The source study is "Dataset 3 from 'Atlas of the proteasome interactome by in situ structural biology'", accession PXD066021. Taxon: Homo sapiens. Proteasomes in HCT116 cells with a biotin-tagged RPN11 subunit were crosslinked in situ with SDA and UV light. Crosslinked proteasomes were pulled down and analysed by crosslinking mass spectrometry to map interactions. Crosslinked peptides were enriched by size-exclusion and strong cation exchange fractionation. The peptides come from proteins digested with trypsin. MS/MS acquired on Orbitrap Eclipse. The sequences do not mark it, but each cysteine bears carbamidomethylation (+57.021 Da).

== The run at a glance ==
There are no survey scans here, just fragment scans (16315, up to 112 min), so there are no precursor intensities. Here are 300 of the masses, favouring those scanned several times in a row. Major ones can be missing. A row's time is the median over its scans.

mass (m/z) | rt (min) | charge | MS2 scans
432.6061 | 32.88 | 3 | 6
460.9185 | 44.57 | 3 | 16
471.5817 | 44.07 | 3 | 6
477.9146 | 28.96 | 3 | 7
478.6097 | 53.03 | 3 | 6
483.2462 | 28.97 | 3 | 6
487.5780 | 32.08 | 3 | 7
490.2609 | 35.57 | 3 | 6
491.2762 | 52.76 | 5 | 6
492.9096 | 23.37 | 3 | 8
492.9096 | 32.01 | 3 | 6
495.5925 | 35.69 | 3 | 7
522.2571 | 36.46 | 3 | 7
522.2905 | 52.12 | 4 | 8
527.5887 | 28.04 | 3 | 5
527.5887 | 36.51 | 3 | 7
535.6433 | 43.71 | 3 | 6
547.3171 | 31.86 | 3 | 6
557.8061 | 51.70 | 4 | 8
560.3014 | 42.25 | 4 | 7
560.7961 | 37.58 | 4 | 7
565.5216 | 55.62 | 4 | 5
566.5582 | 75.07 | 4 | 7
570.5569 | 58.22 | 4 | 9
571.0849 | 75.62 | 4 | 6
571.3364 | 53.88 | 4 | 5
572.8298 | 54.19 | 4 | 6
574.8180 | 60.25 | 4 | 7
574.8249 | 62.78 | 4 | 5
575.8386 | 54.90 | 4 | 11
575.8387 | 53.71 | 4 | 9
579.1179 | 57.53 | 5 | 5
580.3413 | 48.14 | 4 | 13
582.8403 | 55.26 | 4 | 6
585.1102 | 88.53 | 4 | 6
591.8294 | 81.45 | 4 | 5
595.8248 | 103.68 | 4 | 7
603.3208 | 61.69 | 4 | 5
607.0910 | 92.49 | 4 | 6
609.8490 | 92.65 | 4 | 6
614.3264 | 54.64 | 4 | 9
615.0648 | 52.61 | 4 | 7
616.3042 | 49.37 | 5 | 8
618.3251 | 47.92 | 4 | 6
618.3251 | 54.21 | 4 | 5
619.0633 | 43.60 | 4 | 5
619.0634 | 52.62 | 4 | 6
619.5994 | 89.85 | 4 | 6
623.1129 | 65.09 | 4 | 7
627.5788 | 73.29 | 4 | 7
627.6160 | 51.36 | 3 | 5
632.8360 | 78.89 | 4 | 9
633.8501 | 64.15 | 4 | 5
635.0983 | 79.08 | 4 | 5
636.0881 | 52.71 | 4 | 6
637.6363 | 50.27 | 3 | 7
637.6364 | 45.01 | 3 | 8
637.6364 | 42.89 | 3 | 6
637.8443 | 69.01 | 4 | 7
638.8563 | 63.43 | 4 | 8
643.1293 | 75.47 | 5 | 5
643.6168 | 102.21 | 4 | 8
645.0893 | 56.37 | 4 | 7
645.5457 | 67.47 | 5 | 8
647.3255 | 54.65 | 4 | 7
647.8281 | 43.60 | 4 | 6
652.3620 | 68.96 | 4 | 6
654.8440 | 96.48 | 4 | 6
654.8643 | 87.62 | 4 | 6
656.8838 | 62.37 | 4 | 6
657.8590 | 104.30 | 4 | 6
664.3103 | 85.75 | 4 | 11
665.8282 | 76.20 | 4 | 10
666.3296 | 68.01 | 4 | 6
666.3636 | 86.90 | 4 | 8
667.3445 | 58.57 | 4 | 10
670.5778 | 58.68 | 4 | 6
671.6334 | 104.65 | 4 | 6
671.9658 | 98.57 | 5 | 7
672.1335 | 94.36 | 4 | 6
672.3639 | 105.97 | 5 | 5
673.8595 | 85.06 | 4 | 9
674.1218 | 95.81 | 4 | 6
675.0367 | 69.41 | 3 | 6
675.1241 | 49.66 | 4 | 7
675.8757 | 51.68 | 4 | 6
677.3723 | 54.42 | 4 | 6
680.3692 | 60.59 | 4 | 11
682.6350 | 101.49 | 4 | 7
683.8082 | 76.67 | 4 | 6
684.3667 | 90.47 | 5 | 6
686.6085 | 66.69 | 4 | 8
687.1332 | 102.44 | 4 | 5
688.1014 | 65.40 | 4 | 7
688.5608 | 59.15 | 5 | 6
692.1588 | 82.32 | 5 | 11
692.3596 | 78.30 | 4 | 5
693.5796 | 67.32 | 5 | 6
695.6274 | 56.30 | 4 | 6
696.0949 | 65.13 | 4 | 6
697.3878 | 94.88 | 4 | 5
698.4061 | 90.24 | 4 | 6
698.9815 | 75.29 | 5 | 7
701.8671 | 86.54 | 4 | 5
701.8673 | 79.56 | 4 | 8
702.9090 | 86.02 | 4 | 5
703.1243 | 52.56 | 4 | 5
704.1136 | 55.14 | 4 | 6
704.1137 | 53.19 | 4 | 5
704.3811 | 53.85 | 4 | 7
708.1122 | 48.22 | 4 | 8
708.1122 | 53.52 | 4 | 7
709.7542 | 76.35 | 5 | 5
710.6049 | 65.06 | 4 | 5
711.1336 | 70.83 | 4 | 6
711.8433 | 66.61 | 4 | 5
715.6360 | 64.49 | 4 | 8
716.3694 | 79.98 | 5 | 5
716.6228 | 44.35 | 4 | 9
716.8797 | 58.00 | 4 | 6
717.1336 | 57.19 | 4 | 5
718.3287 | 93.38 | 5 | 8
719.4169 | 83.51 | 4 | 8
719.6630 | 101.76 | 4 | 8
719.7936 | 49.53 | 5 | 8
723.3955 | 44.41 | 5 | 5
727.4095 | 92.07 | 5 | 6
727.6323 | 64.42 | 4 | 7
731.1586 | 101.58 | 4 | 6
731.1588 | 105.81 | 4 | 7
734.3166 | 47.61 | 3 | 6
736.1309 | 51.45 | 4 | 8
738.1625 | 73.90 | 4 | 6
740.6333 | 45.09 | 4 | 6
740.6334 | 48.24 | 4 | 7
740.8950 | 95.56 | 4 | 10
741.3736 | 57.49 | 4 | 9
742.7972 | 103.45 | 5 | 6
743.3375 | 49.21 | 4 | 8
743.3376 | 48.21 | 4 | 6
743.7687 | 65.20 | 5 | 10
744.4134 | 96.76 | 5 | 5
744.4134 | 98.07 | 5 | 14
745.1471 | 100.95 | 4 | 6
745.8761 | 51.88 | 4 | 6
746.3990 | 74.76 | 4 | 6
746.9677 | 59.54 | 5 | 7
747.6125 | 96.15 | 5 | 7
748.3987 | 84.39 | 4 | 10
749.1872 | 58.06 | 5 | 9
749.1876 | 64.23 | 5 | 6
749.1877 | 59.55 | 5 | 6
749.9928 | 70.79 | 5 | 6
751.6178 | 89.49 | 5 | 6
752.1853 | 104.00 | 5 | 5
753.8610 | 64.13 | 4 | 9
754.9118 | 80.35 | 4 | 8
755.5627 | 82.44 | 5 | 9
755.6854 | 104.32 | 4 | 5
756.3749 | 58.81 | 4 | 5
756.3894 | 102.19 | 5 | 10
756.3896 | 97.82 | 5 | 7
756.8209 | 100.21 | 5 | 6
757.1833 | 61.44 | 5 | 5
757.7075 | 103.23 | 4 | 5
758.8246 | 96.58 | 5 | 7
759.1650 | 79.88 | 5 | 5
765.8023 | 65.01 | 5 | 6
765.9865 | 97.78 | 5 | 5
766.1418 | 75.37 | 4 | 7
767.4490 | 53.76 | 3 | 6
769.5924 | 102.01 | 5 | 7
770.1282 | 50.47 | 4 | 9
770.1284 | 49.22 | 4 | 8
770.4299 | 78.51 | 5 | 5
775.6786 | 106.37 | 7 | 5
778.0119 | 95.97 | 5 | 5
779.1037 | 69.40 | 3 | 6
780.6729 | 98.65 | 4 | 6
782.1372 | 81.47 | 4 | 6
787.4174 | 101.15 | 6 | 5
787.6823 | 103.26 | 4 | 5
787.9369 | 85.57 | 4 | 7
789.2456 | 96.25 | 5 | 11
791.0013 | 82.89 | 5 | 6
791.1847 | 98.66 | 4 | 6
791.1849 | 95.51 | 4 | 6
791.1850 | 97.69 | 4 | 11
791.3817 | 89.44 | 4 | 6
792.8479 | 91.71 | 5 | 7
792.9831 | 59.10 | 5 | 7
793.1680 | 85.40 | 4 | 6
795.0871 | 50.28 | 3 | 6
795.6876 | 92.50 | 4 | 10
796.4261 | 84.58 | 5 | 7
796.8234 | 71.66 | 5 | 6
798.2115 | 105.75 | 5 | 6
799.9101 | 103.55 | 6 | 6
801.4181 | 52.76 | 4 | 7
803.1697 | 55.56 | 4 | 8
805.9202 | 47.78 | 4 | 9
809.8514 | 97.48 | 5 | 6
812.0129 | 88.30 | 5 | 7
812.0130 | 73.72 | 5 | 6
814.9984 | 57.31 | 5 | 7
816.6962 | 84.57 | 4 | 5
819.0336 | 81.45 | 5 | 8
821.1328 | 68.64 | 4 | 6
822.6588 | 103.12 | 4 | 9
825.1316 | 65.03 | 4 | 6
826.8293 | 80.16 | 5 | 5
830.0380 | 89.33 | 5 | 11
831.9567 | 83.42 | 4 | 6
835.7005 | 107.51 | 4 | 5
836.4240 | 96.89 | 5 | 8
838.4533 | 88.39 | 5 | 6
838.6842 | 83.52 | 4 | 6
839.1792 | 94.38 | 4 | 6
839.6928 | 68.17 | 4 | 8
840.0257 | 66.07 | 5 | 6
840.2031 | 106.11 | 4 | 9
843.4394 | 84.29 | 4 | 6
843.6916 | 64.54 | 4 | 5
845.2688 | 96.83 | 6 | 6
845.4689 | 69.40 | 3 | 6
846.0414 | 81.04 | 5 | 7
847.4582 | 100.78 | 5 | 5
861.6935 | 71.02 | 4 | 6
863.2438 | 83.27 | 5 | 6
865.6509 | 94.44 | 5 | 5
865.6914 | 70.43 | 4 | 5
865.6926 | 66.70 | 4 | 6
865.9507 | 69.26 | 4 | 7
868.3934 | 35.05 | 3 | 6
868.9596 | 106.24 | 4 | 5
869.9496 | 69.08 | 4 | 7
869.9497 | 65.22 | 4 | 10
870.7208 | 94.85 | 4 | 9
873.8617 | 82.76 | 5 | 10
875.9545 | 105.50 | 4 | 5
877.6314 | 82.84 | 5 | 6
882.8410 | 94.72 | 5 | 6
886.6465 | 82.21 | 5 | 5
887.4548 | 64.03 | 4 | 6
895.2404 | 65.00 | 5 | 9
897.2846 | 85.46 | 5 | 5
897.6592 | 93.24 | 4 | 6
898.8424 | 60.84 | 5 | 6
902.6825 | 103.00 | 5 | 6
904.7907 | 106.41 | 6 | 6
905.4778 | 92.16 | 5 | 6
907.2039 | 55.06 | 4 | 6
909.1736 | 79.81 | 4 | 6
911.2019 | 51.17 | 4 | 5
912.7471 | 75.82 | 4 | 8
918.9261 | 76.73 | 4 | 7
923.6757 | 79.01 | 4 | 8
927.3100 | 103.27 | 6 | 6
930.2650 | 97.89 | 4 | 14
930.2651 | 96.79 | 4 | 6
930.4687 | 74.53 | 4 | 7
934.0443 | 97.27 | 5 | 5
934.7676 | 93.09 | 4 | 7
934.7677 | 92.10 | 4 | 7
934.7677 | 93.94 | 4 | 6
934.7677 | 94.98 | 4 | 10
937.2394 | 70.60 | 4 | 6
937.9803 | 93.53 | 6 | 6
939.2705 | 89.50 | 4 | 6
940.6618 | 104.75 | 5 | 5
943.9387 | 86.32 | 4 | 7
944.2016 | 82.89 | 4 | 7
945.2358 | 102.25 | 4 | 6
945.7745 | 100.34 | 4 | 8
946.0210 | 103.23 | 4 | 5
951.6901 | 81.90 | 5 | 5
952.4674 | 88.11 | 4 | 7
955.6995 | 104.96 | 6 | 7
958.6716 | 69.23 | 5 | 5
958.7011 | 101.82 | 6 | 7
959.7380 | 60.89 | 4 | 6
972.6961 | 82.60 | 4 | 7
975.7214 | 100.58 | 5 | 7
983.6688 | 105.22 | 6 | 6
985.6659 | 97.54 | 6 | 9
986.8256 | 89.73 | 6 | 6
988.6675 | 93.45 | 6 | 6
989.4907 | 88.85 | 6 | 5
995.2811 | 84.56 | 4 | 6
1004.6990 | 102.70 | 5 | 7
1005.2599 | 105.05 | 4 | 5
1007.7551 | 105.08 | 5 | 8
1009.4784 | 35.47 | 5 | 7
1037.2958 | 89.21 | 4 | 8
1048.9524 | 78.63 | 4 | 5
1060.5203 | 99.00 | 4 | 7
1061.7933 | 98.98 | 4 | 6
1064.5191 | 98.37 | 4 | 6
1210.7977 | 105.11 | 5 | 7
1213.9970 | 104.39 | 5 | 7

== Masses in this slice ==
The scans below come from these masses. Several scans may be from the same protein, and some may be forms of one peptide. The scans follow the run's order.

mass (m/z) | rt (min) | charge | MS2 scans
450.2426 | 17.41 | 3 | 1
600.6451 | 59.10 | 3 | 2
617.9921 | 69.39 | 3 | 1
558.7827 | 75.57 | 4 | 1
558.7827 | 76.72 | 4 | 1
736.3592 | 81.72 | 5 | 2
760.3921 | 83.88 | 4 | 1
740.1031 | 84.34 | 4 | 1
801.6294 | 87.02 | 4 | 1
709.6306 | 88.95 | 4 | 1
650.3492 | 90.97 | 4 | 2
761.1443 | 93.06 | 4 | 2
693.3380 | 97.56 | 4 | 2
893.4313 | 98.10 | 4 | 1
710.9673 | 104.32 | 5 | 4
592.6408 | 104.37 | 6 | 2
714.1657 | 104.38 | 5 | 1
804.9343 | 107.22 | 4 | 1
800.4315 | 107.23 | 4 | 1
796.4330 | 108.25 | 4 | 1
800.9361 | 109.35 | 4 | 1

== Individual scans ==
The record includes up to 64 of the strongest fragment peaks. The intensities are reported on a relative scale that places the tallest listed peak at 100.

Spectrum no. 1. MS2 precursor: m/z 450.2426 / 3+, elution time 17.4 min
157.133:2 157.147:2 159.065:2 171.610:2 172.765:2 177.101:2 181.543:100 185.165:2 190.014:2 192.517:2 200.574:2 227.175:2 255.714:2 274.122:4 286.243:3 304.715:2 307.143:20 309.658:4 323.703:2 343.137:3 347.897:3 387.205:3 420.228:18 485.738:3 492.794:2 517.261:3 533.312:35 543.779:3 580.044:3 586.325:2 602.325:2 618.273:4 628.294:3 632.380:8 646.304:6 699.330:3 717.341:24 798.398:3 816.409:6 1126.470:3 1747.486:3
Peak annotations: y2 +CK 307.143, y3 +L 420.228, y4 +I 533.312, y5 +V 632.380, b5 517.261, b6 +E 646.304, b7 +A 717.341, b8 +V 816.409, b6-H2O 628.294, b7-H2O 699.330, b8-H2O 798.398, int IL 227.175, int LC 274.122, int ILC 387.205
Matches:
- VKSSDEAVILCK	99%
Protein: 26S proteasome non-ATPase regulatory subunit 13 (PSMD13, Q9UNM6)

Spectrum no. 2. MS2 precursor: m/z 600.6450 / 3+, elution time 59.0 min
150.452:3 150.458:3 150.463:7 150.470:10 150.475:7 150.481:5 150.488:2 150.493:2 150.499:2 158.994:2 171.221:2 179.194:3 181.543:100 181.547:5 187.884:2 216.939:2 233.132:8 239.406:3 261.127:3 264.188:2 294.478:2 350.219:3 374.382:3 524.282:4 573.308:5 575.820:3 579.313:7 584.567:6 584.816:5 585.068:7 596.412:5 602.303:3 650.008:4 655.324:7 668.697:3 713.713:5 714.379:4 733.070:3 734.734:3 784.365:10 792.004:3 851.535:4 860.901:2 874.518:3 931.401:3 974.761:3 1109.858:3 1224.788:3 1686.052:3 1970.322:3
Peak annotations: y4 524.282, y5 +M 655.324, y6 +E 784.365, y7 +M[+15.9949] 931.401, b5 596.412, b9²⁺ 573.308, precursor-CH4SO³⁺ 579.313
Matches:
- KIQLLCLM[+15.9949]EMTFTR	85%
Protein: 26S proteasome non-ATPase regulatory subunit 13 (PSMD13, Q9UNM6)

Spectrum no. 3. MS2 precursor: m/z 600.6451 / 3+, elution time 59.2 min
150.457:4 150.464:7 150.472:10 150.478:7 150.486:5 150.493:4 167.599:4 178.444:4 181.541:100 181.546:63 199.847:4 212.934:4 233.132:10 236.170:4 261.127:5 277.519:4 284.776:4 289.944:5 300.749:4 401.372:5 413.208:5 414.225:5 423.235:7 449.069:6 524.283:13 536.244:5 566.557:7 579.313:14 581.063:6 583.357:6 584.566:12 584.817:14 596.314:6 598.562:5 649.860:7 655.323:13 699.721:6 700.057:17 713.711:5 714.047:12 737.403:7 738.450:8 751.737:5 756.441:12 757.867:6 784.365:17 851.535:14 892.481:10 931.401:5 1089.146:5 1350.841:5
Same precursor as scan 2 and at about the same time. The peaks in common include scan 2's y4, y5, y6 and y7.
Peak annotations: y3 +FTR 423.235, y4 +T 524.283, y5 +M 655.323, y6 +E 784.365, y7 +M[+15.9949] 931.401, b6 756.441, precursor-CH4SO³⁺ 579.313
Matches:
- KIQLLCLM[+15.9949]EMTFTR	90%
Protein: 26S proteasome non-ATPase regulatory subunit 13 (PSMD13, Q9UNM6)

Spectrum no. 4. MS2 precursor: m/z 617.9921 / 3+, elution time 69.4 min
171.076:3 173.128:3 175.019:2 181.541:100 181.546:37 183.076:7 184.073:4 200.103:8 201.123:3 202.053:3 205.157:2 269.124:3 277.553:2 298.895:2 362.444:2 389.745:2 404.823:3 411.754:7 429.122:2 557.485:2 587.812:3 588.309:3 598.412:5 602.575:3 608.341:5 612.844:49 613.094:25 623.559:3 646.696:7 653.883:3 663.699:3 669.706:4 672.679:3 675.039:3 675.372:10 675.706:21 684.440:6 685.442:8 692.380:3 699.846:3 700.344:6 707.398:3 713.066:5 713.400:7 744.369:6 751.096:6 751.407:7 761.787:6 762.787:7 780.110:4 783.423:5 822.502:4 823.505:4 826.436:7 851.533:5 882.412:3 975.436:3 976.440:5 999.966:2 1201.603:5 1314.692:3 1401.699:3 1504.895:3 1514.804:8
Peak annotations: none
Matches: no confident match

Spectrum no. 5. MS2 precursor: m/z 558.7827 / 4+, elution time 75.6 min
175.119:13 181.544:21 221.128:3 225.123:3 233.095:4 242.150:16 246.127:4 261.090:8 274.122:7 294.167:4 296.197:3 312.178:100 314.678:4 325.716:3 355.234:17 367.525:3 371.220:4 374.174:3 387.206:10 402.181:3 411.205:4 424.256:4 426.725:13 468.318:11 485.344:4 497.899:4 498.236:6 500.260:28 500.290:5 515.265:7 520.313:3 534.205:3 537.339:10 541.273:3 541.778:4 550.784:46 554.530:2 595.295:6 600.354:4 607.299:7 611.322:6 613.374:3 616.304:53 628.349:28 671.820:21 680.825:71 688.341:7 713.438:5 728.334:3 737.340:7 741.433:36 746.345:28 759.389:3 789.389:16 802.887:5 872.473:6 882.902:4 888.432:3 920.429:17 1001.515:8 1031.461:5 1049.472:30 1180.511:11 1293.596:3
Peak annotations: y1 +R 175.119, y2 +H 312.178, y5 +PAN[+0.9840] 595.295, y7²⁺ +TR 426.725, y8²⁺ +F 500.260, y9²⁺ +T 550.784, y9³⁺ 367.525, y10²⁺ +M 616.304, y10³⁺ 411.205, y11²⁺ +E 680.825, y12²⁺ +M 746.345, y12³⁺ 497.899, y13²⁺ +L 802.887, y14²⁺ +C 882.902, b2 +IQ 242.150, b3 +L 355.234, b4 +L 468.318, b5 +C 628.349, b6 +L 741.433, b7 +M 872.473, b8 +E 1001.515, y2-H2O 294.167, y9-H2O²⁺ 541.778, y10-H2O²⁺ 607.299, y11-H2O²⁺ 671.820, y12-H2O²⁺ 737.340, b2-NH3 225.123, b5-NH3 611.322, a5 600.354, a6 713.438, precursor-NH3⁴⁺ 554.530, int MT 233.095, int LC-CO 246.127, int ME 261.090, int LC 274.122, int LME 374.174, int LLC 387.206, int LLCL 500.290, int QLLC 515.265, int CLME 534.205, y12³⁺+i 498.236
Matches:
- IQLLCLMEMTFTRPAN[+0.9840]HR	99%
Protein: 26S proteasome non-ATPase regulatory subunit 13 (PSMD13, Q9UNM6)

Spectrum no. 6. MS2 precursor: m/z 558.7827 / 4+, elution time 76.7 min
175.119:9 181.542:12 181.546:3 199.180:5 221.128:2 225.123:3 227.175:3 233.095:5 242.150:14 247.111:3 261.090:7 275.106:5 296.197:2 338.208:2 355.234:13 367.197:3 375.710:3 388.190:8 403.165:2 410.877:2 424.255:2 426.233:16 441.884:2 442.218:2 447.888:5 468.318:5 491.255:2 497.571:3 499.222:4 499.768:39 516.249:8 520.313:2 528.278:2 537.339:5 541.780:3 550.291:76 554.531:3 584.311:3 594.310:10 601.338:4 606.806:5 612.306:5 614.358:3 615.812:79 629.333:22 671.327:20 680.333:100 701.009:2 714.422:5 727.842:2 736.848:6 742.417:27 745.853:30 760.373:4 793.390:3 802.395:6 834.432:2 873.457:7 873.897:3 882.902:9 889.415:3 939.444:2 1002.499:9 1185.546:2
Peak annotations: none
Matches: no reliable match

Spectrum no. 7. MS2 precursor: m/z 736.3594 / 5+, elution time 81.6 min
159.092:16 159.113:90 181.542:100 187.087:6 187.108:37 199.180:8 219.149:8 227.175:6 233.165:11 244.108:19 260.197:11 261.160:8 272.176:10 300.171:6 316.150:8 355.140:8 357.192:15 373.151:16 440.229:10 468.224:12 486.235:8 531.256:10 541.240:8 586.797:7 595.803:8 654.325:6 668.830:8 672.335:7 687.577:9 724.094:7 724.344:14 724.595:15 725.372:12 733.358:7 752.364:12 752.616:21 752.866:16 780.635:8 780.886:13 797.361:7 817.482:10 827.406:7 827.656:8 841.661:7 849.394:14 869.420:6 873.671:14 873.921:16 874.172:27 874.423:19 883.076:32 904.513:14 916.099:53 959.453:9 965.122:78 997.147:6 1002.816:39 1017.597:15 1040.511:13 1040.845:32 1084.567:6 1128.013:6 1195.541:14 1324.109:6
Peak annotations: y2 +IK 260.197, y9 1084.567, y11²⁺ +HD 668.830, y12²⁺ +I 725.372, y20²⁺ 1195.541, y20³⁺ 797.361, y22³⁺ +GV 849.394, y23²⁺ +T 1324.109, y23³⁺ 883.076, y24³⁺ +V 916.099, y25³⁺ +F 965.122, y26³⁺ +L 1002.816, y27³⁺ +I 1040.511, b2 +SV 187.108, b3 +E 316.150, b6 +GWI 672.335, b5-H2O 541.240, b6-H2O 654.325, a2 159.113, int IL-CO 199.180, int IL 227.175, int LF-CO 233.165, int GW 244.108, int LF 261.160, int WI-CO 272.176, int WI 300.171, int EGW-H2O 355.140, int GWI 357.192, int EGW 373.151, int EGWI 486.235, Imm-W 159.092, y27³⁺+i 1040.845
Matches:
- SVEGWILFVTGVHEEATEEDIHDKFAEYGEIK	90%
Protein: RNA-binding protein 8A (RBM8A, Q9Y5S9)

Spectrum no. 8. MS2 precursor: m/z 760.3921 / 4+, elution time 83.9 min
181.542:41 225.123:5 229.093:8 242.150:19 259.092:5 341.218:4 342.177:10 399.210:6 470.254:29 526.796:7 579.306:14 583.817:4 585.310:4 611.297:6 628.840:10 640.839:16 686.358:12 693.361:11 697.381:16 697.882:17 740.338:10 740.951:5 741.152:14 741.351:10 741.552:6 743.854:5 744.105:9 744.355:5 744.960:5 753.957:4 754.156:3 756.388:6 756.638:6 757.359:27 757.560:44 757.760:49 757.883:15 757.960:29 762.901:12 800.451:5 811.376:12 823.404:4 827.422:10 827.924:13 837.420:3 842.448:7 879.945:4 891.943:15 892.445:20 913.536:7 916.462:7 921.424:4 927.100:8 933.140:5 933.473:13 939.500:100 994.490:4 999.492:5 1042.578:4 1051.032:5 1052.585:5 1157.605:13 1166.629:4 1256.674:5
Peak annotations: y3 +HSR 399.210, y5 +SV 585.310, y6 +T 686.358, y8 +GV 842.448, y9 +P 939.500, y9²⁺ 470.254, y10 +L 1052.585, y10²⁺ 526.796, y11 +N 1166.629, y11²⁺ 583.817, y12²⁺ +N 640.839, y13²⁺ +L 697.381, y14²⁺ +M 762.901, y15²⁺ +E 827.422, y16²⁺ +E 891.943, y25³⁺ 933.140, b2 +LQ 242.150, b3 +V 341.218, b7 800.451, b8 +I 913.536, b9 +E 1042.578, b10 +D 1157.605, b10²⁺ 579.306, b11 +V 1256.674, b11²⁺ 628.840, b12²⁺ +E 693.361, b13²⁺ +E 757.883, b14²⁺ +M 823.404, b15²⁺ +L 879.945, b2-NH3 225.123, int NN 229.093, int EE 259.092, int LNN 342.177, y13²⁺+i 697.882, y15²⁺+i 827.924, y16²⁺+i 892.445, y25³⁺+i 933.473
Matches:
- LQVTKETIEDVEEMLNNLPGVTSVHSR	99%
Protein: 26S proteasome non-ATPase regulatory subunit 13 (PSMD13, Q9UNM6)

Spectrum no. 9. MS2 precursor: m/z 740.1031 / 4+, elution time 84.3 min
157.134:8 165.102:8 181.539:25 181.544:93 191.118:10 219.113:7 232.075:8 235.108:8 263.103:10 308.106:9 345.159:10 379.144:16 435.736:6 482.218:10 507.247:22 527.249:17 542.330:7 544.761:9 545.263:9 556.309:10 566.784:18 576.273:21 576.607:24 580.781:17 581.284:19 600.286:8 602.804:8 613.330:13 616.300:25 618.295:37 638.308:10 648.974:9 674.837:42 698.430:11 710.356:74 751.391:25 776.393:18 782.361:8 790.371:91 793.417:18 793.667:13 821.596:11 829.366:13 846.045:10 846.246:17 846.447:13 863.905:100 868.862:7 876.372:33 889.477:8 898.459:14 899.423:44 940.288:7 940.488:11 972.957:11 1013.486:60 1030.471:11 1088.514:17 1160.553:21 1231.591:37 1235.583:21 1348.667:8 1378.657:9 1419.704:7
Peak annotations: y5 542.330, y6 +R 698.430, y9 +DCD 1088.514, y9²⁺ 544.761, y10 +F 1235.583, y10²⁺ 618.295, y11 +L 1348.667, y11²⁺ 674.837, y12 +A 1419.704, y12²⁺ 710.356, y13²⁺ +C 790.371, y13³⁺ 527.249, y14²⁺ +F 863.905, y14³⁺ 576.273, y15²⁺ +A 899.423, y16²⁺ +F 972.957, y16³⁺ 648.974, y17²⁺ +D 1030.471, b3 +ALC 345.159, b4 +H 482.218, b5 +V 581.284, b6 +G 638.308, b7 +L 751.391, b8 +F 898.459, b9 +D 1013.486, b9²⁺ 507.247, b10 +F 1160.553, b10²⁺ 580.781, b11 +A 1231.591, b11²⁺ 616.300, b12 +F 1378.657, a2 157.134, int FA-CO 191.118, int FA 219.113, int CA 232.075, int FD-CO 235.108, int FD 263.103, int FC 308.106, int AFC 379.144, y9²⁺+i 545.263, y14³⁺+i 576.607
Matches:
- ALCHVGLFDFAFCALFDCDRPVAQK	99%
Protein: Integrator complex assembly factor BRAT1 (BRAT1, Q6PJG6)

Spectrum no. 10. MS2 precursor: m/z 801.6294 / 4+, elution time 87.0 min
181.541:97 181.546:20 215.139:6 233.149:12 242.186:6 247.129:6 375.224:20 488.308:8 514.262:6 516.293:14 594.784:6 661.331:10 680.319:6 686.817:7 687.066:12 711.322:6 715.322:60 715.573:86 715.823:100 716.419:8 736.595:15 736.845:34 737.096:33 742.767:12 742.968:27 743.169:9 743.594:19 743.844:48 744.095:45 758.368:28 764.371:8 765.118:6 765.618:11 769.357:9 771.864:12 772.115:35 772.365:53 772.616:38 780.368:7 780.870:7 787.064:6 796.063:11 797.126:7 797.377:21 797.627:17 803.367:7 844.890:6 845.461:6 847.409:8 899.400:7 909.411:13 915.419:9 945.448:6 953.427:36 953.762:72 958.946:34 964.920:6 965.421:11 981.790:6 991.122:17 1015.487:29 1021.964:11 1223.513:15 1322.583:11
Peak annotations: y2 +LT 233.149, b4 514.262, b5 +F 661.331, b6 +W 847.409, b9 +CTD 1223.513, b10 +V 1322.583, b12²⁺ +KS 769.357, b14²⁺ +ME 899.400, b15²⁺ +M 964.920, b23³⁺ 953.427, b24³⁺ +I 991.122, y2-H2O 215.139, precursor-H2O⁴⁺ 797.126, precursor-NH3⁴⁺ 797.377, precursor-NH3⁴⁺+i 797.627, b23³⁺+i 953.762, b15²⁺+i 965.421
Matches:
- DRLEFWCTDVKSMEMLVEHQAHDILT	90%
Protein: 26S proteasome non-ATPase regulatory subunit 13 (PSMD13, Q9UNM6)

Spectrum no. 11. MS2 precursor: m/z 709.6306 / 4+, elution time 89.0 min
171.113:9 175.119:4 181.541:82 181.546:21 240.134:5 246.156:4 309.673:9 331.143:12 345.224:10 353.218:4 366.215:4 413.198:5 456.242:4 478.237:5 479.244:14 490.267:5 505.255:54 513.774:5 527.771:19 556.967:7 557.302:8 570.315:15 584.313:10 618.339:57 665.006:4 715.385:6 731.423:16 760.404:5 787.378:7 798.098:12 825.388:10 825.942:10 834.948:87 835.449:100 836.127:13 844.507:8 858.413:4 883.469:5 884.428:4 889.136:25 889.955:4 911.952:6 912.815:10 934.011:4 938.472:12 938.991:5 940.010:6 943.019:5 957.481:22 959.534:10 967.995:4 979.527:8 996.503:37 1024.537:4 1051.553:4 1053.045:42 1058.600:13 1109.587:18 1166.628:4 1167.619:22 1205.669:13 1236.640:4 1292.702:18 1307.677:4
Peak annotations: y1 +R 175.119, y2 +A 246.156, y3 +V 345.224, y4 +C 505.255, y5 +L 618.339, y5²⁺ 309.673, y6 +L 731.423, y6²⁺ 366.215, y7 +L 844.507, y8 +D 959.534, y9 +V 1058.600, y10 +F 1205.669, y11 +S 1292.702, y12²⁺ +H 715.385, y15²⁺ +PAA 834.948, y15³⁺ 556.967, y17²⁺ +PI 940.010, y20³⁺ +ERD 760.404, y21³⁺ +L 798.098, y23³⁺ +CL 889.136, y24³⁺ +A 912.815, b2 +VA 171.113, b3 +C 331.143, b8 957.481, b8²⁺ 479.244, b9²⁺ +P 527.771, b10 +I 1167.619, b10²⁺ 584.313, b17²⁺ 938.991, b18²⁺ +D 996.503, b19²⁺ +L 1053.045, b20²⁺ +L 1109.587, y15-H2O²⁺ 825.942, int PAA 240.134, int IPAA 353.218, y15³⁺+i 557.302, y15²⁺+i 835.449
Matches:
- VACLLERDPIPAAHSFVDLLLCVAR	99%
Protein: Integrator complex assembly factor BRAT1 (BRAT1, Q6PJG6)

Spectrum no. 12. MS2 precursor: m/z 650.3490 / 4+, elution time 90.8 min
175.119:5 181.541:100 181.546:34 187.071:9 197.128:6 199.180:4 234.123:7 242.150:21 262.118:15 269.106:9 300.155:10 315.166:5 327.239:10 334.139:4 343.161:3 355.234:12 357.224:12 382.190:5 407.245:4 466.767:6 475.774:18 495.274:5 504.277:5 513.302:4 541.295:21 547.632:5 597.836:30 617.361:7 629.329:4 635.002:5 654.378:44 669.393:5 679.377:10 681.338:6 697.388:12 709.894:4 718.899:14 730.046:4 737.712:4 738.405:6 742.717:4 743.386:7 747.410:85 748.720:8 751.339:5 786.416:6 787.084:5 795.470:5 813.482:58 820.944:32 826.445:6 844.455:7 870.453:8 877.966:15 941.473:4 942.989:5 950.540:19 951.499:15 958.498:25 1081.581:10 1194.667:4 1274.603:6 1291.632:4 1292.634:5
Peak annotations: y1 +R 175.119, y4 +ESL 504.277, y5 +L 617.361, y7 +PV 813.482, y7²⁺ 407.245, y8 +H 950.540, y8²⁺ 475.774, y9 +M 1081.581, y10 +L 1194.667, y10²⁺ 597.836, y11²⁺ +L 654.378, y12²⁺ +E 718.899, y13²⁺ +G 747.410, y14²⁺ +F 820.944, y14³⁺ 547.632, y15²⁺ +N 877.966, y16²⁺ +F 951.499, y20³⁺ 748.720, y21³⁺ +L 786.416, b3 +AGL 242.150, b4 +L 355.234, b6 +GE 541.295, b8 +GV 697.388, b9 +F 844.455, b10 +N 958.498, b13 +FGE 1291.632, y3-H2O 357.224, y7-H2O 795.470, y8-H2O²⁺ 466.767, y12-H2O²⁺ 709.894, y13-H2O²⁺ 738.405, y16-NH3²⁺ 942.989, b8-H2O 679.377, b9-H2O 826.445, b10-NH3 941.473, b13-NH3 1274.603, a4 327.239, a6 513.302, a8 669.393, int GE 187.071, int PV 197.128, int FN-CO 234.123, int FN 262.118, int MH 269.106, int LGE 300.155, int FGE 334.139, int GEGV 343.161, int LMH 382.190, int LLMH 495.274, b13+i 1292.634
Matches:
- AGLLGEGVFNFGELLMHPVLESLR	99%
Protein: 26S proteasome non-ATPase regulatory subunit 13 (PSMD13, Q9UNM6)

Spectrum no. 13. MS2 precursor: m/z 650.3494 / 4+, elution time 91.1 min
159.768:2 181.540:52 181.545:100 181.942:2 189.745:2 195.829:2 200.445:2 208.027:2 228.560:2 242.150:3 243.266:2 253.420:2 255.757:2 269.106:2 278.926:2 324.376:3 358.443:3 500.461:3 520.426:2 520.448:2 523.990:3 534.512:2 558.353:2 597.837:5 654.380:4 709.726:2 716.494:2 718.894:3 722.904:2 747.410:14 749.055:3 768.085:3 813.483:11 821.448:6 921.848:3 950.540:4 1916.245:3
The same precursor as scan 12 and at about the same time. Recurring here: that scan's b3, y7, y8, y10²⁺, y11²⁺, y12²⁺ and y13²⁺.
Peak annotations: y7 813.483, y8 +H 950.540, y10²⁺ +LM 597.837, y11²⁺ +L 654.380, y12²⁺ +E 718.894, y13²⁺ +G 747.410, b3 +AGL 242.150
Matches:
- AGLLGEGVFNFGELLMHPVLESLR	90%
Protein: 26S proteasome non-ATPase regulatory subunit 13 (PSMD13, Q9UNM6)

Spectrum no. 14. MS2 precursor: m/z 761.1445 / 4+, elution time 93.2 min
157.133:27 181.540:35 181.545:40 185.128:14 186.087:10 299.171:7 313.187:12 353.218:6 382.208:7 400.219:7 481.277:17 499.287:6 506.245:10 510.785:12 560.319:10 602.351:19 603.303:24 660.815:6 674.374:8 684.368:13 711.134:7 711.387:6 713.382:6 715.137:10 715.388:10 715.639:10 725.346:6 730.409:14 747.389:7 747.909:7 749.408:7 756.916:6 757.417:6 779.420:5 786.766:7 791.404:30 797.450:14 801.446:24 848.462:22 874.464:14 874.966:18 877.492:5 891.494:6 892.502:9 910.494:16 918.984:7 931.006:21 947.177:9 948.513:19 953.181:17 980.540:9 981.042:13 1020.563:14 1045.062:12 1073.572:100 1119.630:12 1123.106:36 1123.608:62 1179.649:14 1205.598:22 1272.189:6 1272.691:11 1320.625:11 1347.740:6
Peak annotations: y6 602.351, y7 +Q 730.409, y8 +A 801.446, y9 +F 948.513, y11 +PC 1205.598, y11²⁺ 603.303, y12 +D 1320.625, y12²⁺ 660.815, b6 779.420, b7 +L 892.502, b8 +Q 1020.563, b8²⁺ 510.785, b9 +V 1119.630, b9²⁺ 560.319, b11 +LD 1347.740, b11²⁺ 674.374, b12²⁺ +F 747.909, b13²⁺ +V 797.450, b15²⁺ +QD 918.984, y7-NH3 713.382
Matches:
- LWHQLTLQVLDFVQDPCFAQGDGLIK	99%
Protein: 26S proteasome non-ATPase regulatory subunit 13 (PSMD13, Q9UNM6)

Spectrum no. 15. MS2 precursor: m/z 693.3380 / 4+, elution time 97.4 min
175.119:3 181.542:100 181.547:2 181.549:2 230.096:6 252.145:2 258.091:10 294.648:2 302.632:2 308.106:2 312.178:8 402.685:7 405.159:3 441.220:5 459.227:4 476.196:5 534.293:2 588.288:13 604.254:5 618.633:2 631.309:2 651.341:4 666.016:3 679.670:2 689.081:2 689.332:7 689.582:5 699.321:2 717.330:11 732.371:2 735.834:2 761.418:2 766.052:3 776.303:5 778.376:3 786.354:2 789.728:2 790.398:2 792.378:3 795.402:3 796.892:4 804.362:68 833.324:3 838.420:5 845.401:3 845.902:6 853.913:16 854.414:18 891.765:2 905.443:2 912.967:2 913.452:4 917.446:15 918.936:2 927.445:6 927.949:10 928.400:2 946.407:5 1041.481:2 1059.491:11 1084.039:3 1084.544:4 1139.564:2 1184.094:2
Peak annotations: y1 +R 175.119, y2 +H 312.178, y3 +E 441.220, y4 +F 588.288, y4²⁺ 294.648, y5 +E 717.330, y6 +S 804.362, y6²⁺ 402.685, y7 +I 917.446, y7²⁺ 459.227, y11²⁺ 735.834, y12²⁺ +L 792.378, y14²⁺ +IK 912.967, y18²⁺ 1084.039, y21³⁺ +FAQ 838.420, y22³⁺ +C 891.765, b2 +PC 258.091, b3 +F 405.159, b4 +A 476.196, b5 +Q 604.254, b7 +GD 776.303, b8 +G 833.324, b9 +L 946.407, b10 +I 1059.491, b13²⁺ +KLY 732.371, b14²⁺ +E 796.892, b15²⁺ +N 853.913, b16²⁺ +F 927.445, y5-H2O 699.321, y6-H2O 786.354, y19-NH3²⁺ 1139.564, b9-H2O 928.400, b10-H2O 1041.481, b15-NH3²⁺ 845.401, b16-NH3²⁺ 918.936, a2 230.096, precursor-NH3⁴⁺ 689.081, int CF 308.106, int KLYE 534.293, b15²⁺+i 854.414, b16²⁺+i 927.949, y18²⁺+i 1084.544
Matches:
- PCFAQGDGLIKLYENFISEFEHR	99%
Protein: 26S proteasome non-ATPase regulatory subunit 13 (PSMD13, Q9UNM6)

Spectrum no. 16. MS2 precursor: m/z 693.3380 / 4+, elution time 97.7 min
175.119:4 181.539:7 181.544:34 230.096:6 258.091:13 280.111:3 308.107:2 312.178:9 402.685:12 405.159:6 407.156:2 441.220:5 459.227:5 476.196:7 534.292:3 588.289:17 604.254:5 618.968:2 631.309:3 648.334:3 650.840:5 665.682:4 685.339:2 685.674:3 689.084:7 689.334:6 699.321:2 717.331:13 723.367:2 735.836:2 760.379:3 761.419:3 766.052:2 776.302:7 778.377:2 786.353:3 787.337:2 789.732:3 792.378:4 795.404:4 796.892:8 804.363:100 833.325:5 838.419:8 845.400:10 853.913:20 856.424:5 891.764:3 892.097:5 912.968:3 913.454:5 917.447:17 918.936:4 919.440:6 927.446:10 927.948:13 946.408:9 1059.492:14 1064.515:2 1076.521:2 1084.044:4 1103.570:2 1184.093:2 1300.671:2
The same precursor as scan 15 and at about the same time. The peaks in common include that scan's y7, y7²⁺, y11²⁺, y12²⁺, y14²⁺, y18²⁺, y21³⁺ and y22³⁺.
Peak annotations: y1 +R 175.119, y2 +H 312.178, y3 +E 441.220, y4 +F 588.289, y5 +E 717.331, y6 +S 804.363, y6²⁺ 402.685, y7 +I 917.447, y7²⁺ 459.227, y8 +F 1064.515, y11²⁺ +YEN 735.836, y12²⁺ +L 792.378, y13²⁺ +K 856.424, y14²⁺ +I 912.968, y16³⁺ +GL 665.682, y18²⁺ +GD 1084.044, y21³⁺ +FAQ 838.419, y22³⁺ +C 891.764, b2 +PC 258.091, b3 +F 405.159, b4 +A 476.196, b5 +Q 604.254, b7 +GD 776.302, b8 +G 833.325, b9 +L 946.408, b10 +I 1059.492, b12 +KL 1300.671, b12²⁺ 650.840, b14²⁺ +YE 796.892, b15²⁺ +N 853.913, b16²⁺ +F 927.446, y5-H2O 699.321, y6-H2O 786.353, y6-NH3 787.337, b13-H2O²⁺ 723.367, b15-NH3²⁺ 845.400, b16-NH3²⁺ 918.936, a2 230.096, precursor-NH3⁴⁺ 689.084, int CF-CO 280.111, int CF 308.107, int YEN 407.156, int KLYE 534.292, precursor-NH3⁴⁺+i 689.334, y22³⁺+i 892.097, b16-NH3²⁺+i 919.440, b16²⁺+i 927.948
Matches:
- PCFAQGDGLIKLYENFISEFEHR	99%
Protein: 26S proteasome non-ATPase regulatory subunit 13 (PSMD13, Q9UNM6)

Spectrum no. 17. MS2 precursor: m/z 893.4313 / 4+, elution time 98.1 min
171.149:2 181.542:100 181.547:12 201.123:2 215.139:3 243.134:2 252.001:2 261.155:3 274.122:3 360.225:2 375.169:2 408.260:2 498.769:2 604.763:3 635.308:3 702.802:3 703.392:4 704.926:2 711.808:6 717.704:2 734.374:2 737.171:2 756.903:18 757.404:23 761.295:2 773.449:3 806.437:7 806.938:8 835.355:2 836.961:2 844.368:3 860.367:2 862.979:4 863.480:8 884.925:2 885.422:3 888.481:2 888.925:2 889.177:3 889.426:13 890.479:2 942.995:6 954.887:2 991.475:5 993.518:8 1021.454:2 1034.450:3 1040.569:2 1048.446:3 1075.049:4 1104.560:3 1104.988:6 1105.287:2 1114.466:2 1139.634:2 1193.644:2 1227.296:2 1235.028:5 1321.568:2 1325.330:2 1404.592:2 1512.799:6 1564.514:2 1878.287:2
Peak annotations: y6 703.392, y9 +HSI 1040.569, y10 +V 1139.634, y13 +PEF 1512.799, y13²⁺ 756.903, y14²⁺ +V 806.437, y15²⁺ +L 862.979, y16²⁺ +C 942.995, y17²⁺ +T 993.518, y18²⁺ +Y 1075.049, b8 1021.454, b11 +ADN 1321.568, b12²⁺ +T 711.808, b12-H2O 1404.592, b12-H2O²⁺ 702.802, b14-NH3²⁺ 835.355, a2 171.149, precursor-H2O⁴⁺ 888.925, precursor-NH3⁴⁺ 889.177, int TCL 375.169, y13²⁺+i 757.404, y14²⁺+i 806.938
Matches:
- VVAYHYCQADNTYTCLVPEFVHSIAALLCR	90%
Protein: Protein TANC1 (TANC1, Q9C0D5)

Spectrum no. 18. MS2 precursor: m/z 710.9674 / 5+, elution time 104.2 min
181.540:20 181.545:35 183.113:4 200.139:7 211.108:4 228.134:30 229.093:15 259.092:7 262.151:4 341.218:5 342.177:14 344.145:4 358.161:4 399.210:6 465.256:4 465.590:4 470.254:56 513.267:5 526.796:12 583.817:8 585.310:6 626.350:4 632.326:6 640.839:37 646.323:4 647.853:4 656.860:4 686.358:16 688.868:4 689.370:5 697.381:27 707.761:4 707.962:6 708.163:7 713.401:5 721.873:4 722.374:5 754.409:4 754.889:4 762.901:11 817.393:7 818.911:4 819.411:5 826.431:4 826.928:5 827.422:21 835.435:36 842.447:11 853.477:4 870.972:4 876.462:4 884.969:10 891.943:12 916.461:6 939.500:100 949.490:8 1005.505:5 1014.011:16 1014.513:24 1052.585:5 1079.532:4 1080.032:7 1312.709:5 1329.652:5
Relative to scan 8, the neutral mass is about 512.26 Da heavier. Shared peaks include scan 8's y10, y10²⁺, y11²⁺, y12²⁺, y13²⁺, y14²⁺, y15²⁺ and y16²⁺. Moved by the same mass, divided by the ion's charge: scan 8's b2 to 754.409 (b7 here), b3 to 853.477 (b8 here), b7 to 1312.709 (b12 here), b10²⁺ to 835.435 (b15²⁺ here), b11²⁺ to 884.969 (b16²⁺ here).
Peak annotations: y2 +SR 262.151, y3 +H 399.210, y5 +SV 585.310, y6 +T 686.358, y8 +GV 842.447, y9 +P 939.500, y9²⁺ 470.254, y10 +L 1052.585, y10²⁺ 526.796, y11²⁺ +N 583.817, y12²⁺ +N 640.839, y13²⁺ +L 697.381, y13³⁺ 465.256, y14²⁺ +M 762.901, y15²⁺ +E 827.422, y16²⁺ +E 891.943, b2 +LN 228.134, b3 +I 341.218, b5 +GD 513.267, b6 +L 626.350, b7 +Q 754.409, b8 +V 853.477, b12 1312.709, b12²⁺ 656.860, b13²⁺ +I 713.401, b15²⁺ +ED 835.435, b16²⁺ +V 884.969, b17²⁺ +E 949.490, b18²⁺ +E 1014.011, b19²⁺ +M 1079.532, y12-NH3²⁺ 632.326, y13-NH3²⁺ 688.868, y15-NH3²⁺ 818.911, b2-NH3 211.108, b12-H2O²⁺ 647.853, b15-H2O²⁺ 826.431, b15-NH3²⁺ 826.928, b16-NH3²⁺ 876.462, b18-NH3²⁺ 1005.505, a2 200.139, int NN 229.093, int EE 259.092, int LNN 342.177, int EDV 344.145, int IED 358.161, y13³⁺+i 465.590, y13-NH3²⁺+i 689.370, y15-NH3²⁺+i 819.411, b18²⁺+i 1014.513, b19²⁺+i 1080.032
Matches:
- LNIGDLQVTKETIEDVEEMLNNLPGVTSVHSR	99%
Protein: 26S proteasome non-ATPase regulatory subunit 13 (PSMD13, Q9UNM6)

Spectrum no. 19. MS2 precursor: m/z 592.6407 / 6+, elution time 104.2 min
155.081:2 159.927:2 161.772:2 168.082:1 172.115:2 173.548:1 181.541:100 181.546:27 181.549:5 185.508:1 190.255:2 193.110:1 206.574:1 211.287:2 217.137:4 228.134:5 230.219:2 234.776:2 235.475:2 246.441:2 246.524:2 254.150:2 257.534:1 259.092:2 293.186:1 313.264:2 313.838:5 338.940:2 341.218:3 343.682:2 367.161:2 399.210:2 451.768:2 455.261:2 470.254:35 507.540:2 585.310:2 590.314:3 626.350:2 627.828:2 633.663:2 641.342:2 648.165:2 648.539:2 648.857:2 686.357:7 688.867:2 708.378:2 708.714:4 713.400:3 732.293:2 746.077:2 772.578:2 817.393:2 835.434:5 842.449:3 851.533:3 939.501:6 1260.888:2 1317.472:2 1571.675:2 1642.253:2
Same neutral mass as scan 18, in a different charge state and at about the same time. Recurring here: scan 18's b13²⁺, b15²⁺, y3, y5, y6, y8, y9 and y9²⁺.
Peak annotations: y3 +HSR 399.210, y5 +SV 585.310, y6 +T 686.357, y6²⁺ 343.682, y8 +GV 842.449, y9 +P 939.501, y9²⁺ 470.254, y9³⁺ 313.838, b2 +LN 228.134, b3 +I 341.218, b6 +GDL 626.350, b13²⁺ 713.400, b15²⁺ +ED 835.434, y13-NH3²⁺ 688.867, int PGV 254.150, int LNNL 455.261
Matches:
- LNIGDLQVTKETIEDVEEMLNNLPGVTSVHSR	90%
Protein: 26S proteasome non-ATPase regulatory subunit 13 (PSMD13, Q9UNM6)

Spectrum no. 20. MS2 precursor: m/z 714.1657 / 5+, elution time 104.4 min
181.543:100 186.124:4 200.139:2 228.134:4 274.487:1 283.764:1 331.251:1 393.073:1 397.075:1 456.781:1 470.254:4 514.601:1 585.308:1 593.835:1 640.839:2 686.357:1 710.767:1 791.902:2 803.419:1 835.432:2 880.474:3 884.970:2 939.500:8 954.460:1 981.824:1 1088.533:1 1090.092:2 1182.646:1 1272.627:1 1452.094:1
Relative to scan 18, the neutral mass is about 15.99 Da heavier. Recurring here: that scan's b2, b15²⁺, b16²⁺, y5, y6, y9, y9²⁺ and y12²⁺.
Peak annotations: y5 585.308, y6 +T 686.357, y9 +PGV 939.500, y9²⁺ 470.254, y12²⁺ +NNL 640.839, b2 +LN 228.134, b15²⁺ 835.432, b16²⁺ +V 884.970, a2 200.139, precursor-NH3⁵⁺ 710.767
Matches:
- LNIGDLQVTKETIEDVEEM[+15.9949]LNNLPGVTSVHSR	60%
Protein: 26S proteasome non-ATPase regulatory subunit 13 (PSMD13, Q9UNM6), if the peptide is right

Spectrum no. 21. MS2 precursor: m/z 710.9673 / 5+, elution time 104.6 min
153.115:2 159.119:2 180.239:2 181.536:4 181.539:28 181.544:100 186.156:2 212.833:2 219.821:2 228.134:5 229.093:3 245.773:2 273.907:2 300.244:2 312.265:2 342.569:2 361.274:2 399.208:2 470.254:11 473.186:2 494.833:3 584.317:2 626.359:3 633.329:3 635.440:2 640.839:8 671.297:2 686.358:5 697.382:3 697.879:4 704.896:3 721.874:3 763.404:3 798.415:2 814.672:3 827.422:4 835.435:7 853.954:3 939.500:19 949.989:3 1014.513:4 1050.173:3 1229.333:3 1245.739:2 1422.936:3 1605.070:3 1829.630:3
The same neutral mass as scan 19, in a different charge state and at about the same time. The peaks in common include that scan's b2, b15²⁺, y3, y6, y9 and y9²⁺.
Peak annotations: y3 +HSR 399.208, y6 +TSV 686.358, y9 +PGV 939.500, y9²⁺ 470.254, y12²⁺ +NNL 640.839, y13²⁺ +L 697.382, y15²⁺ +EM 827.422, b2 +LN 228.134, b15²⁺ 835.435, int EDVE 473.186, y13²⁺+i 697.879
Matches:
- LNIGDLQVTKETIEDVEEMLNNLPGVTSVHSR	90%
Protein: 26S proteasome non-ATPase regulatory subunit 13 (PSMD13, Q9UNM6)

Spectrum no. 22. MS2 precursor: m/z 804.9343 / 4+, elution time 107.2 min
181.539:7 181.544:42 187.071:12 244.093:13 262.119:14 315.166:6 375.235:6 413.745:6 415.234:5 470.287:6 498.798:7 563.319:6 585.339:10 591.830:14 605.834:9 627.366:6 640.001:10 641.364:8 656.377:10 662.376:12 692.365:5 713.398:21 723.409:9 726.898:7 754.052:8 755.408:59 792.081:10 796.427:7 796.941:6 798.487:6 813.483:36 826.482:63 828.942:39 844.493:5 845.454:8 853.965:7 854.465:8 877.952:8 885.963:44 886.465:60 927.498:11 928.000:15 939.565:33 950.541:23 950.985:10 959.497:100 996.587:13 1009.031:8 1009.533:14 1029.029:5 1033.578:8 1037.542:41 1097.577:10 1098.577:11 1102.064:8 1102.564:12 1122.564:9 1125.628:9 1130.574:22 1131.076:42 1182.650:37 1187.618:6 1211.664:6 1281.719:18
Peak annotations: y3 +SLR 375.235, y7 813.483, y8 +H 950.541, y9 +M[+15.9949] 1097.577, y10²⁺ +L 605.834, y11²⁺ +L 662.376, y12²⁺ +E 726.898, y13²⁺ +G 755.408, y14²⁺ +F 828.942, y15²⁺ +N 885.963, y16²⁺ +F 959.497, y16³⁺ 640.001, y17²⁺ +V 1009.031, y18²⁺ +G 1037.542, y19²⁺ +E 1102.064, y20²⁺ +G 1130.574, y20³⁺ 754.052, b9 844.493, y9-CH4SO 1033.578, y13-CH4SO²⁺ 723.409, y14-CH4SO²⁺ 796.941, y15-CH4SO²⁺ 853.965, y16-CH4SO²⁺ 927.498, y16-NH3²⁺ 950.985, y18-NH3²⁺ 1029.029, y20-CH4SO²⁺ 1098.577, b4-H2O 415.234, b6-H2O 585.339, b7-H2O 656.377, b8-H2O 713.398, b9-H2O 826.482, b10-H2O 939.565, b11-H2O 996.587, b12-H2O 1125.628, b13-H2O 1182.650, b14-H2O 1281.719, int GE 187.071, int GEG 244.093, int FN 262.119, y15-CH4SO²⁺+i 854.465, y15²⁺+i 886.465, y16-CH4SO²⁺+i 928.000, y17²⁺+i 1009.533, y19²⁺+i 1102.564, y20²⁺+i 1131.076
Matches:
- AFTLGLAGLLGEGVFNFGELLM[+15.9949]HPVLESLR	99%
Protein: 26S proteasome non-ATPase regulatory subunit 13 (PSMD13, Q9UNM6)

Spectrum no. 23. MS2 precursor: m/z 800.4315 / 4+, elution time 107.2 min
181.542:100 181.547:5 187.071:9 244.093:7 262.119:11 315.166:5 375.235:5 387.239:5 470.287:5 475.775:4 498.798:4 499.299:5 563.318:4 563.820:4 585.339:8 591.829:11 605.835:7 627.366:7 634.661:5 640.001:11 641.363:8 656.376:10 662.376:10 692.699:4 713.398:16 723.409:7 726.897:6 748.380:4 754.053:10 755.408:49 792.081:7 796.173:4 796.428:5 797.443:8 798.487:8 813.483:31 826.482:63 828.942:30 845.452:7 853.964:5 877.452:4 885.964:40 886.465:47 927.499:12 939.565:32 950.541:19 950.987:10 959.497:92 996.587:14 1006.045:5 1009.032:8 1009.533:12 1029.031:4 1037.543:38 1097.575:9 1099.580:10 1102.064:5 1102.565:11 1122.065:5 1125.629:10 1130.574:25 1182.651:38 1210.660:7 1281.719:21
Against scan 22, the neutral mass is about 18.01 Da lighter. The peaks in common include that scan's y15²⁺, y16²⁺, y16³⁺, y17²⁺, y18²⁺, y19²⁺, y20²⁺ and y20³⁺. Moved by the same mass: that scan's b9 to 826.482.
Peak annotations: y3 +SLR 375.235, y7 813.483, y8 +H 950.541, y8²⁺ 475.775, y9 +M[+15.9949] 1097.575, y10 +L 1210.660, y10²⁺ 605.835, y11²⁺ +L 662.376, y12²⁺ +E 726.897, y13²⁺ +G 755.408, y14²⁺ +F 828.942, y15²⁺ +N 885.964, y16²⁺ +F 959.497, y16³⁺ 640.001, y17²⁺ +V 1009.032, y18²⁺ +G 1037.543, y19²⁺ +E 1102.064, y20²⁺ +G 1130.574, y20³⁺ 754.053, b6 585.339, b7 +A 656.376, b8 +G 713.398, b9 +L 826.482, b10 +L 939.565, b11 +G 996.587, b12 +E 1125.629, b13 +G 1182.651, b14 +V 1281.719, y13-CH4SO²⁺ 723.409, y15-CH4SO²⁺ 853.964, y15-NH3²⁺ 877.452, y16-CH4SO²⁺ 927.499, y16-NH3²⁺ 950.987, y18-NH3²⁺ 1029.031, y20-NH3²⁺ 1122.065, a9 798.487, precursor-NH3⁴⁺ 796.173, int GE 187.071, int GEG 244.093, int FN 262.119, precursor-NH3⁴⁺+i 796.428, y15²⁺+i 886.465, y17²⁺+i 1009.533, y19²⁺+i 1102.565
Matches:
- AFT[-18.0106]LGLAGLLGEGVFNFGELLM[+15.9949]HPVLESLR	80%
Protein: 26S proteasome non-ATPase regulatory subunit 13 (PSMD13, Q9UNM6), if the peptide is right

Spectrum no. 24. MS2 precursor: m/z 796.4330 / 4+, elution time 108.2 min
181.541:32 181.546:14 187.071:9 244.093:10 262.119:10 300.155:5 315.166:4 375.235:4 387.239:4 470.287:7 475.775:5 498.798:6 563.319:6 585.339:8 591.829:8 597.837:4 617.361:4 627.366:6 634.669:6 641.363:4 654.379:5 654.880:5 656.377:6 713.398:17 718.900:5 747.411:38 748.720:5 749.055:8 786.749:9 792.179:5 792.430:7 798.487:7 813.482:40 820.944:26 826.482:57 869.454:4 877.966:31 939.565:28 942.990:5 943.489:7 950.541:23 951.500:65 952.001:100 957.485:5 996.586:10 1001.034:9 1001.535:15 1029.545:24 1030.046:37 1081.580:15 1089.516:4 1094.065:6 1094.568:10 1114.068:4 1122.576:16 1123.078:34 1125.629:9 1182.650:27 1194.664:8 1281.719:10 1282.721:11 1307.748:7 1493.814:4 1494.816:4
Relative to scan 22, this peptide measures about 34.01 Da lighter. The peaks in common include scan 22's y3, y7 and y8.
Peak annotations: y3 +SLR 375.235, y5 +LE 617.361, y7 +PV 813.482, y8 +H 950.541, y8²⁺ 475.775, y9 +M 1081.580, y10 +L 1194.664, y10²⁺ 597.837, y11 +L 1307.748, y11²⁺ 654.379, y12²⁺ +E 718.900, y13 +G 1493.814, y13²⁺ 747.411, y14²⁺ +F 820.944, y15²⁺ +N 877.966, y16²⁺ +F 951.500, y16³⁺ 634.669, y17²⁺ +V 1001.034, y18²⁺ +G 1029.545, y19²⁺ +E 1094.065, y20²⁺ +G 1122.576, y20³⁺ 748.720, b6 585.339, b7 +A 656.377, b8 +G 713.398, b9 +L 826.482, b10 +L 939.565, b11 +G 996.586, b12 +E 1125.629, b13 +G 1182.650, b14 +V 1281.719, y15-NH3²⁺ 869.454, y16-NH3²⁺ 942.990, y20-NH3²⁺ 1114.068, a9 798.487, precursor-NH3⁴⁺ 792.179, int GE 187.071, int GEG 244.093, int FN 262.119, int LGE 300.155, y11²⁺+i 654.880, y20³⁺+i 749.055, precursor-NH3⁴⁺+i 792.430, y16-NH3²⁺+i 943.489, y16²⁺+i 952.001, y17²⁺+i 1001.535, y18²⁺+i 1030.046, y19²⁺+i 1094.568, y20²⁺+i 1123.078, b14+i 1282.721, y13+i 1494.816
Matches:
- AFT[-18.0106]LGLAGLLGEGVFNFGELLMHPVLESLR	80%
Protein: 26S proteasome non-ATPase regulatory subunit 13 (PSMD13, Q9UNM6), if the peptide is right

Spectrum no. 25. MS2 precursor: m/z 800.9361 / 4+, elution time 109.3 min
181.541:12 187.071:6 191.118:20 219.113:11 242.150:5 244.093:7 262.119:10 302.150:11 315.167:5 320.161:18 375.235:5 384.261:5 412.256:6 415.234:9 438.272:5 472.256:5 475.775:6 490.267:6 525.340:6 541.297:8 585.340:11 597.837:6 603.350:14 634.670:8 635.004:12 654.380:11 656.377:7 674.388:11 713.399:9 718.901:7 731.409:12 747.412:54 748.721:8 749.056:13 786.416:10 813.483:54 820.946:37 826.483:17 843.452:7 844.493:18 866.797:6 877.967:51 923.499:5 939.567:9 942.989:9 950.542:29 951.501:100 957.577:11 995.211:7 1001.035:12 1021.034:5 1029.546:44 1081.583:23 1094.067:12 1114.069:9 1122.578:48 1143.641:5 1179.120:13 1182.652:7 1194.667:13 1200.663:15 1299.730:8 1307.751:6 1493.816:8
Compared with scan 22, this peptide measures about 15.99 Da lighter. Shared peaks include that scan's b9, y3, y7 and y8. Shifted by that mass, divided by the ion's charge: scan 22's y9 to 1081.583, y10²⁺ to 597.837, y11²⁺ to 654.380, y12²⁺ to 718.901, y13²⁺ to 747.412.
Peak annotations: y3 +SLR 375.235, y7 813.483, y8 +H 950.542, y8²⁺ 475.775, y9 +M 1081.583, y9²⁺ 541.297, y10 +L 1194.667, y10²⁺ 597.837, y11 +L 1307.751, y11²⁺ 654.380, y12²⁺ +E 718.901, y13 +G 1493.816, y13²⁺ 747.412, y14²⁺ +F 820.946, y15²⁺ +N 877.967, y16²⁺ +F 951.501, y16³⁺ 634.670, y17²⁺ +V 1001.035, y18²⁺ +G 1029.546, y19²⁺ +E 1094.067, y20²⁺ +G 1122.578, y20³⁺ 748.721, y21²⁺ +L 1179.120, y21³⁺ 786.416, y24³⁺ +AGL 866.797, y26³⁺ +GL 923.499, b2 +AF 219.113, b3 +T 320.161, b5 +LG 490.267, b6 +L 603.350, b7 +A 674.388, b8 +G 731.409, b9 +L 844.493, b10 +L 957.577, b12 +GE 1143.641, b13 +G 1200.663, b14 +V 1299.730, y16-NH3²⁺ 942.989, y18-NH3²⁺ 1021.034, y20-NH3²⁺ 1114.069, b3-H2O 302.150, b4-H2O 415.234, b5-H2O 472.256, b6-H2O 585.340, b7-H2O 656.377, b8-H2O 713.399, b9-H2O 826.483, b10-H2O 939.567, b13-H2O 1182.652, a2 191.118, int GE 187.071, int GLA 242.150, int GEG 244.093, int FN 262.119, y16³⁺+i 635.004, y20³⁺+i 749.056
Matches:
- AFTLGLAGLLGEGVFNFGELLMHPVLESLR	99%
Protein: 26S proteasome non-ATPase regulatory subunit 13 (PSMD13, Q9UNM6)

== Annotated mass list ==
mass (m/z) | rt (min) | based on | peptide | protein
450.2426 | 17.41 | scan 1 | VKSSDEAVILCK | PSMD13
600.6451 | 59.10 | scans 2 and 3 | KIQLLCLM[+15.9949]EMTFTR | PSMD13
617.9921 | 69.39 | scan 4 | not assigned | -
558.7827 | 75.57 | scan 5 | IQLLCLMEMTFTRPAN[+0.9840]HR | PSMD13
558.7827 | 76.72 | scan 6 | not assigned | -
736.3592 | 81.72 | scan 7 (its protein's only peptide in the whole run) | SVEGWILFVTGVHEEATEEDIHDKFAEYGEIK | RBM8A (rests on one peptide)
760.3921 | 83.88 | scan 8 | LQVTKETIEDVEEMLNNLPGVTSVHSR | PSMD13
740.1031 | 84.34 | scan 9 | ALCHVGLFDFAFCALFDCDRPVAQK | BRAT1
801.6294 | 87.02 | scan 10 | DRLEFWCTDVKSMEMLVEHQAHDILT | PSMD13
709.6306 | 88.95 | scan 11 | VACLLERDPIPAAHSFVDLLLCVAR | BRAT1
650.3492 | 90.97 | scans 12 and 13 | AGLLGEGVFNFGELLMHPVLESLR | PSMD13
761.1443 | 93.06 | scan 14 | LWHQLTLQVLDFVQDPCFAQGDGLIK | PSMD13
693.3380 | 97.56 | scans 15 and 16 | PCFAQGDGLIKLYENFISEFEHR | PSMD13
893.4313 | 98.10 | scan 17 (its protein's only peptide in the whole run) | VVAYHYCQADNTYTCLVPEFVHSIAALLCR | TANC1 (rests on one peptide)
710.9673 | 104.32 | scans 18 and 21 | LNIGDLQVTKETIEDVEEMLNNLPGVTSVHSR | PSMD13
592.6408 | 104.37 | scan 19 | LNIGDLQVTKETIEDVEEMLNNLPGVTSVHSR | PSMD13
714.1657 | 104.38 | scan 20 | LNIGDLQVTKETIEDVEEM[+15.9949]LNNLPGVTSVHSR (uncertain) | PSMD13, if the peptide is right
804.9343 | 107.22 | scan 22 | AFTLGLAGLLGEGVFNFGELLM[+15.9949]HPVLESLR | PSMD13
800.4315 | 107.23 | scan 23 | AFT[-18.0106]LGLAGLLGEGVFNFGELLM[+15.9949]HPVLESLR (uncertain) | PSMD13, if the peptide is right
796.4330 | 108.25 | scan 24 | AFT[-18.0106]LGLAGLLGEGVFNFGELLMHPVLESLR (uncertain) | PSMD13, if the peptide is right
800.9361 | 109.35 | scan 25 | AFTLGLAGLLGEGVFNFGELLMHPVLESLR | PSMD13

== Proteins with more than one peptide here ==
- Scans 1, 2, 3, 5, 8, 10, 12, 13, 14, 15, 16, 18, 19, 21, 22 and 25: 10 peptides of 26S proteasome non-ATPase regulatory subunit 13 (PSMD13, Q9UNM6). These scans cover residues 33-70, 104-115, 123-154, 197-226, 271-289 and 351-376 of its 376 residues. Scans 20, 23 and 24 may belong here too.
- Scans 9 and 11: 2 peptides of Integrator complex assembly factor BRAT1 (BRAT1, Q6PJG6). These scans cover residues 244-268 and 694-718 of its 821 residues.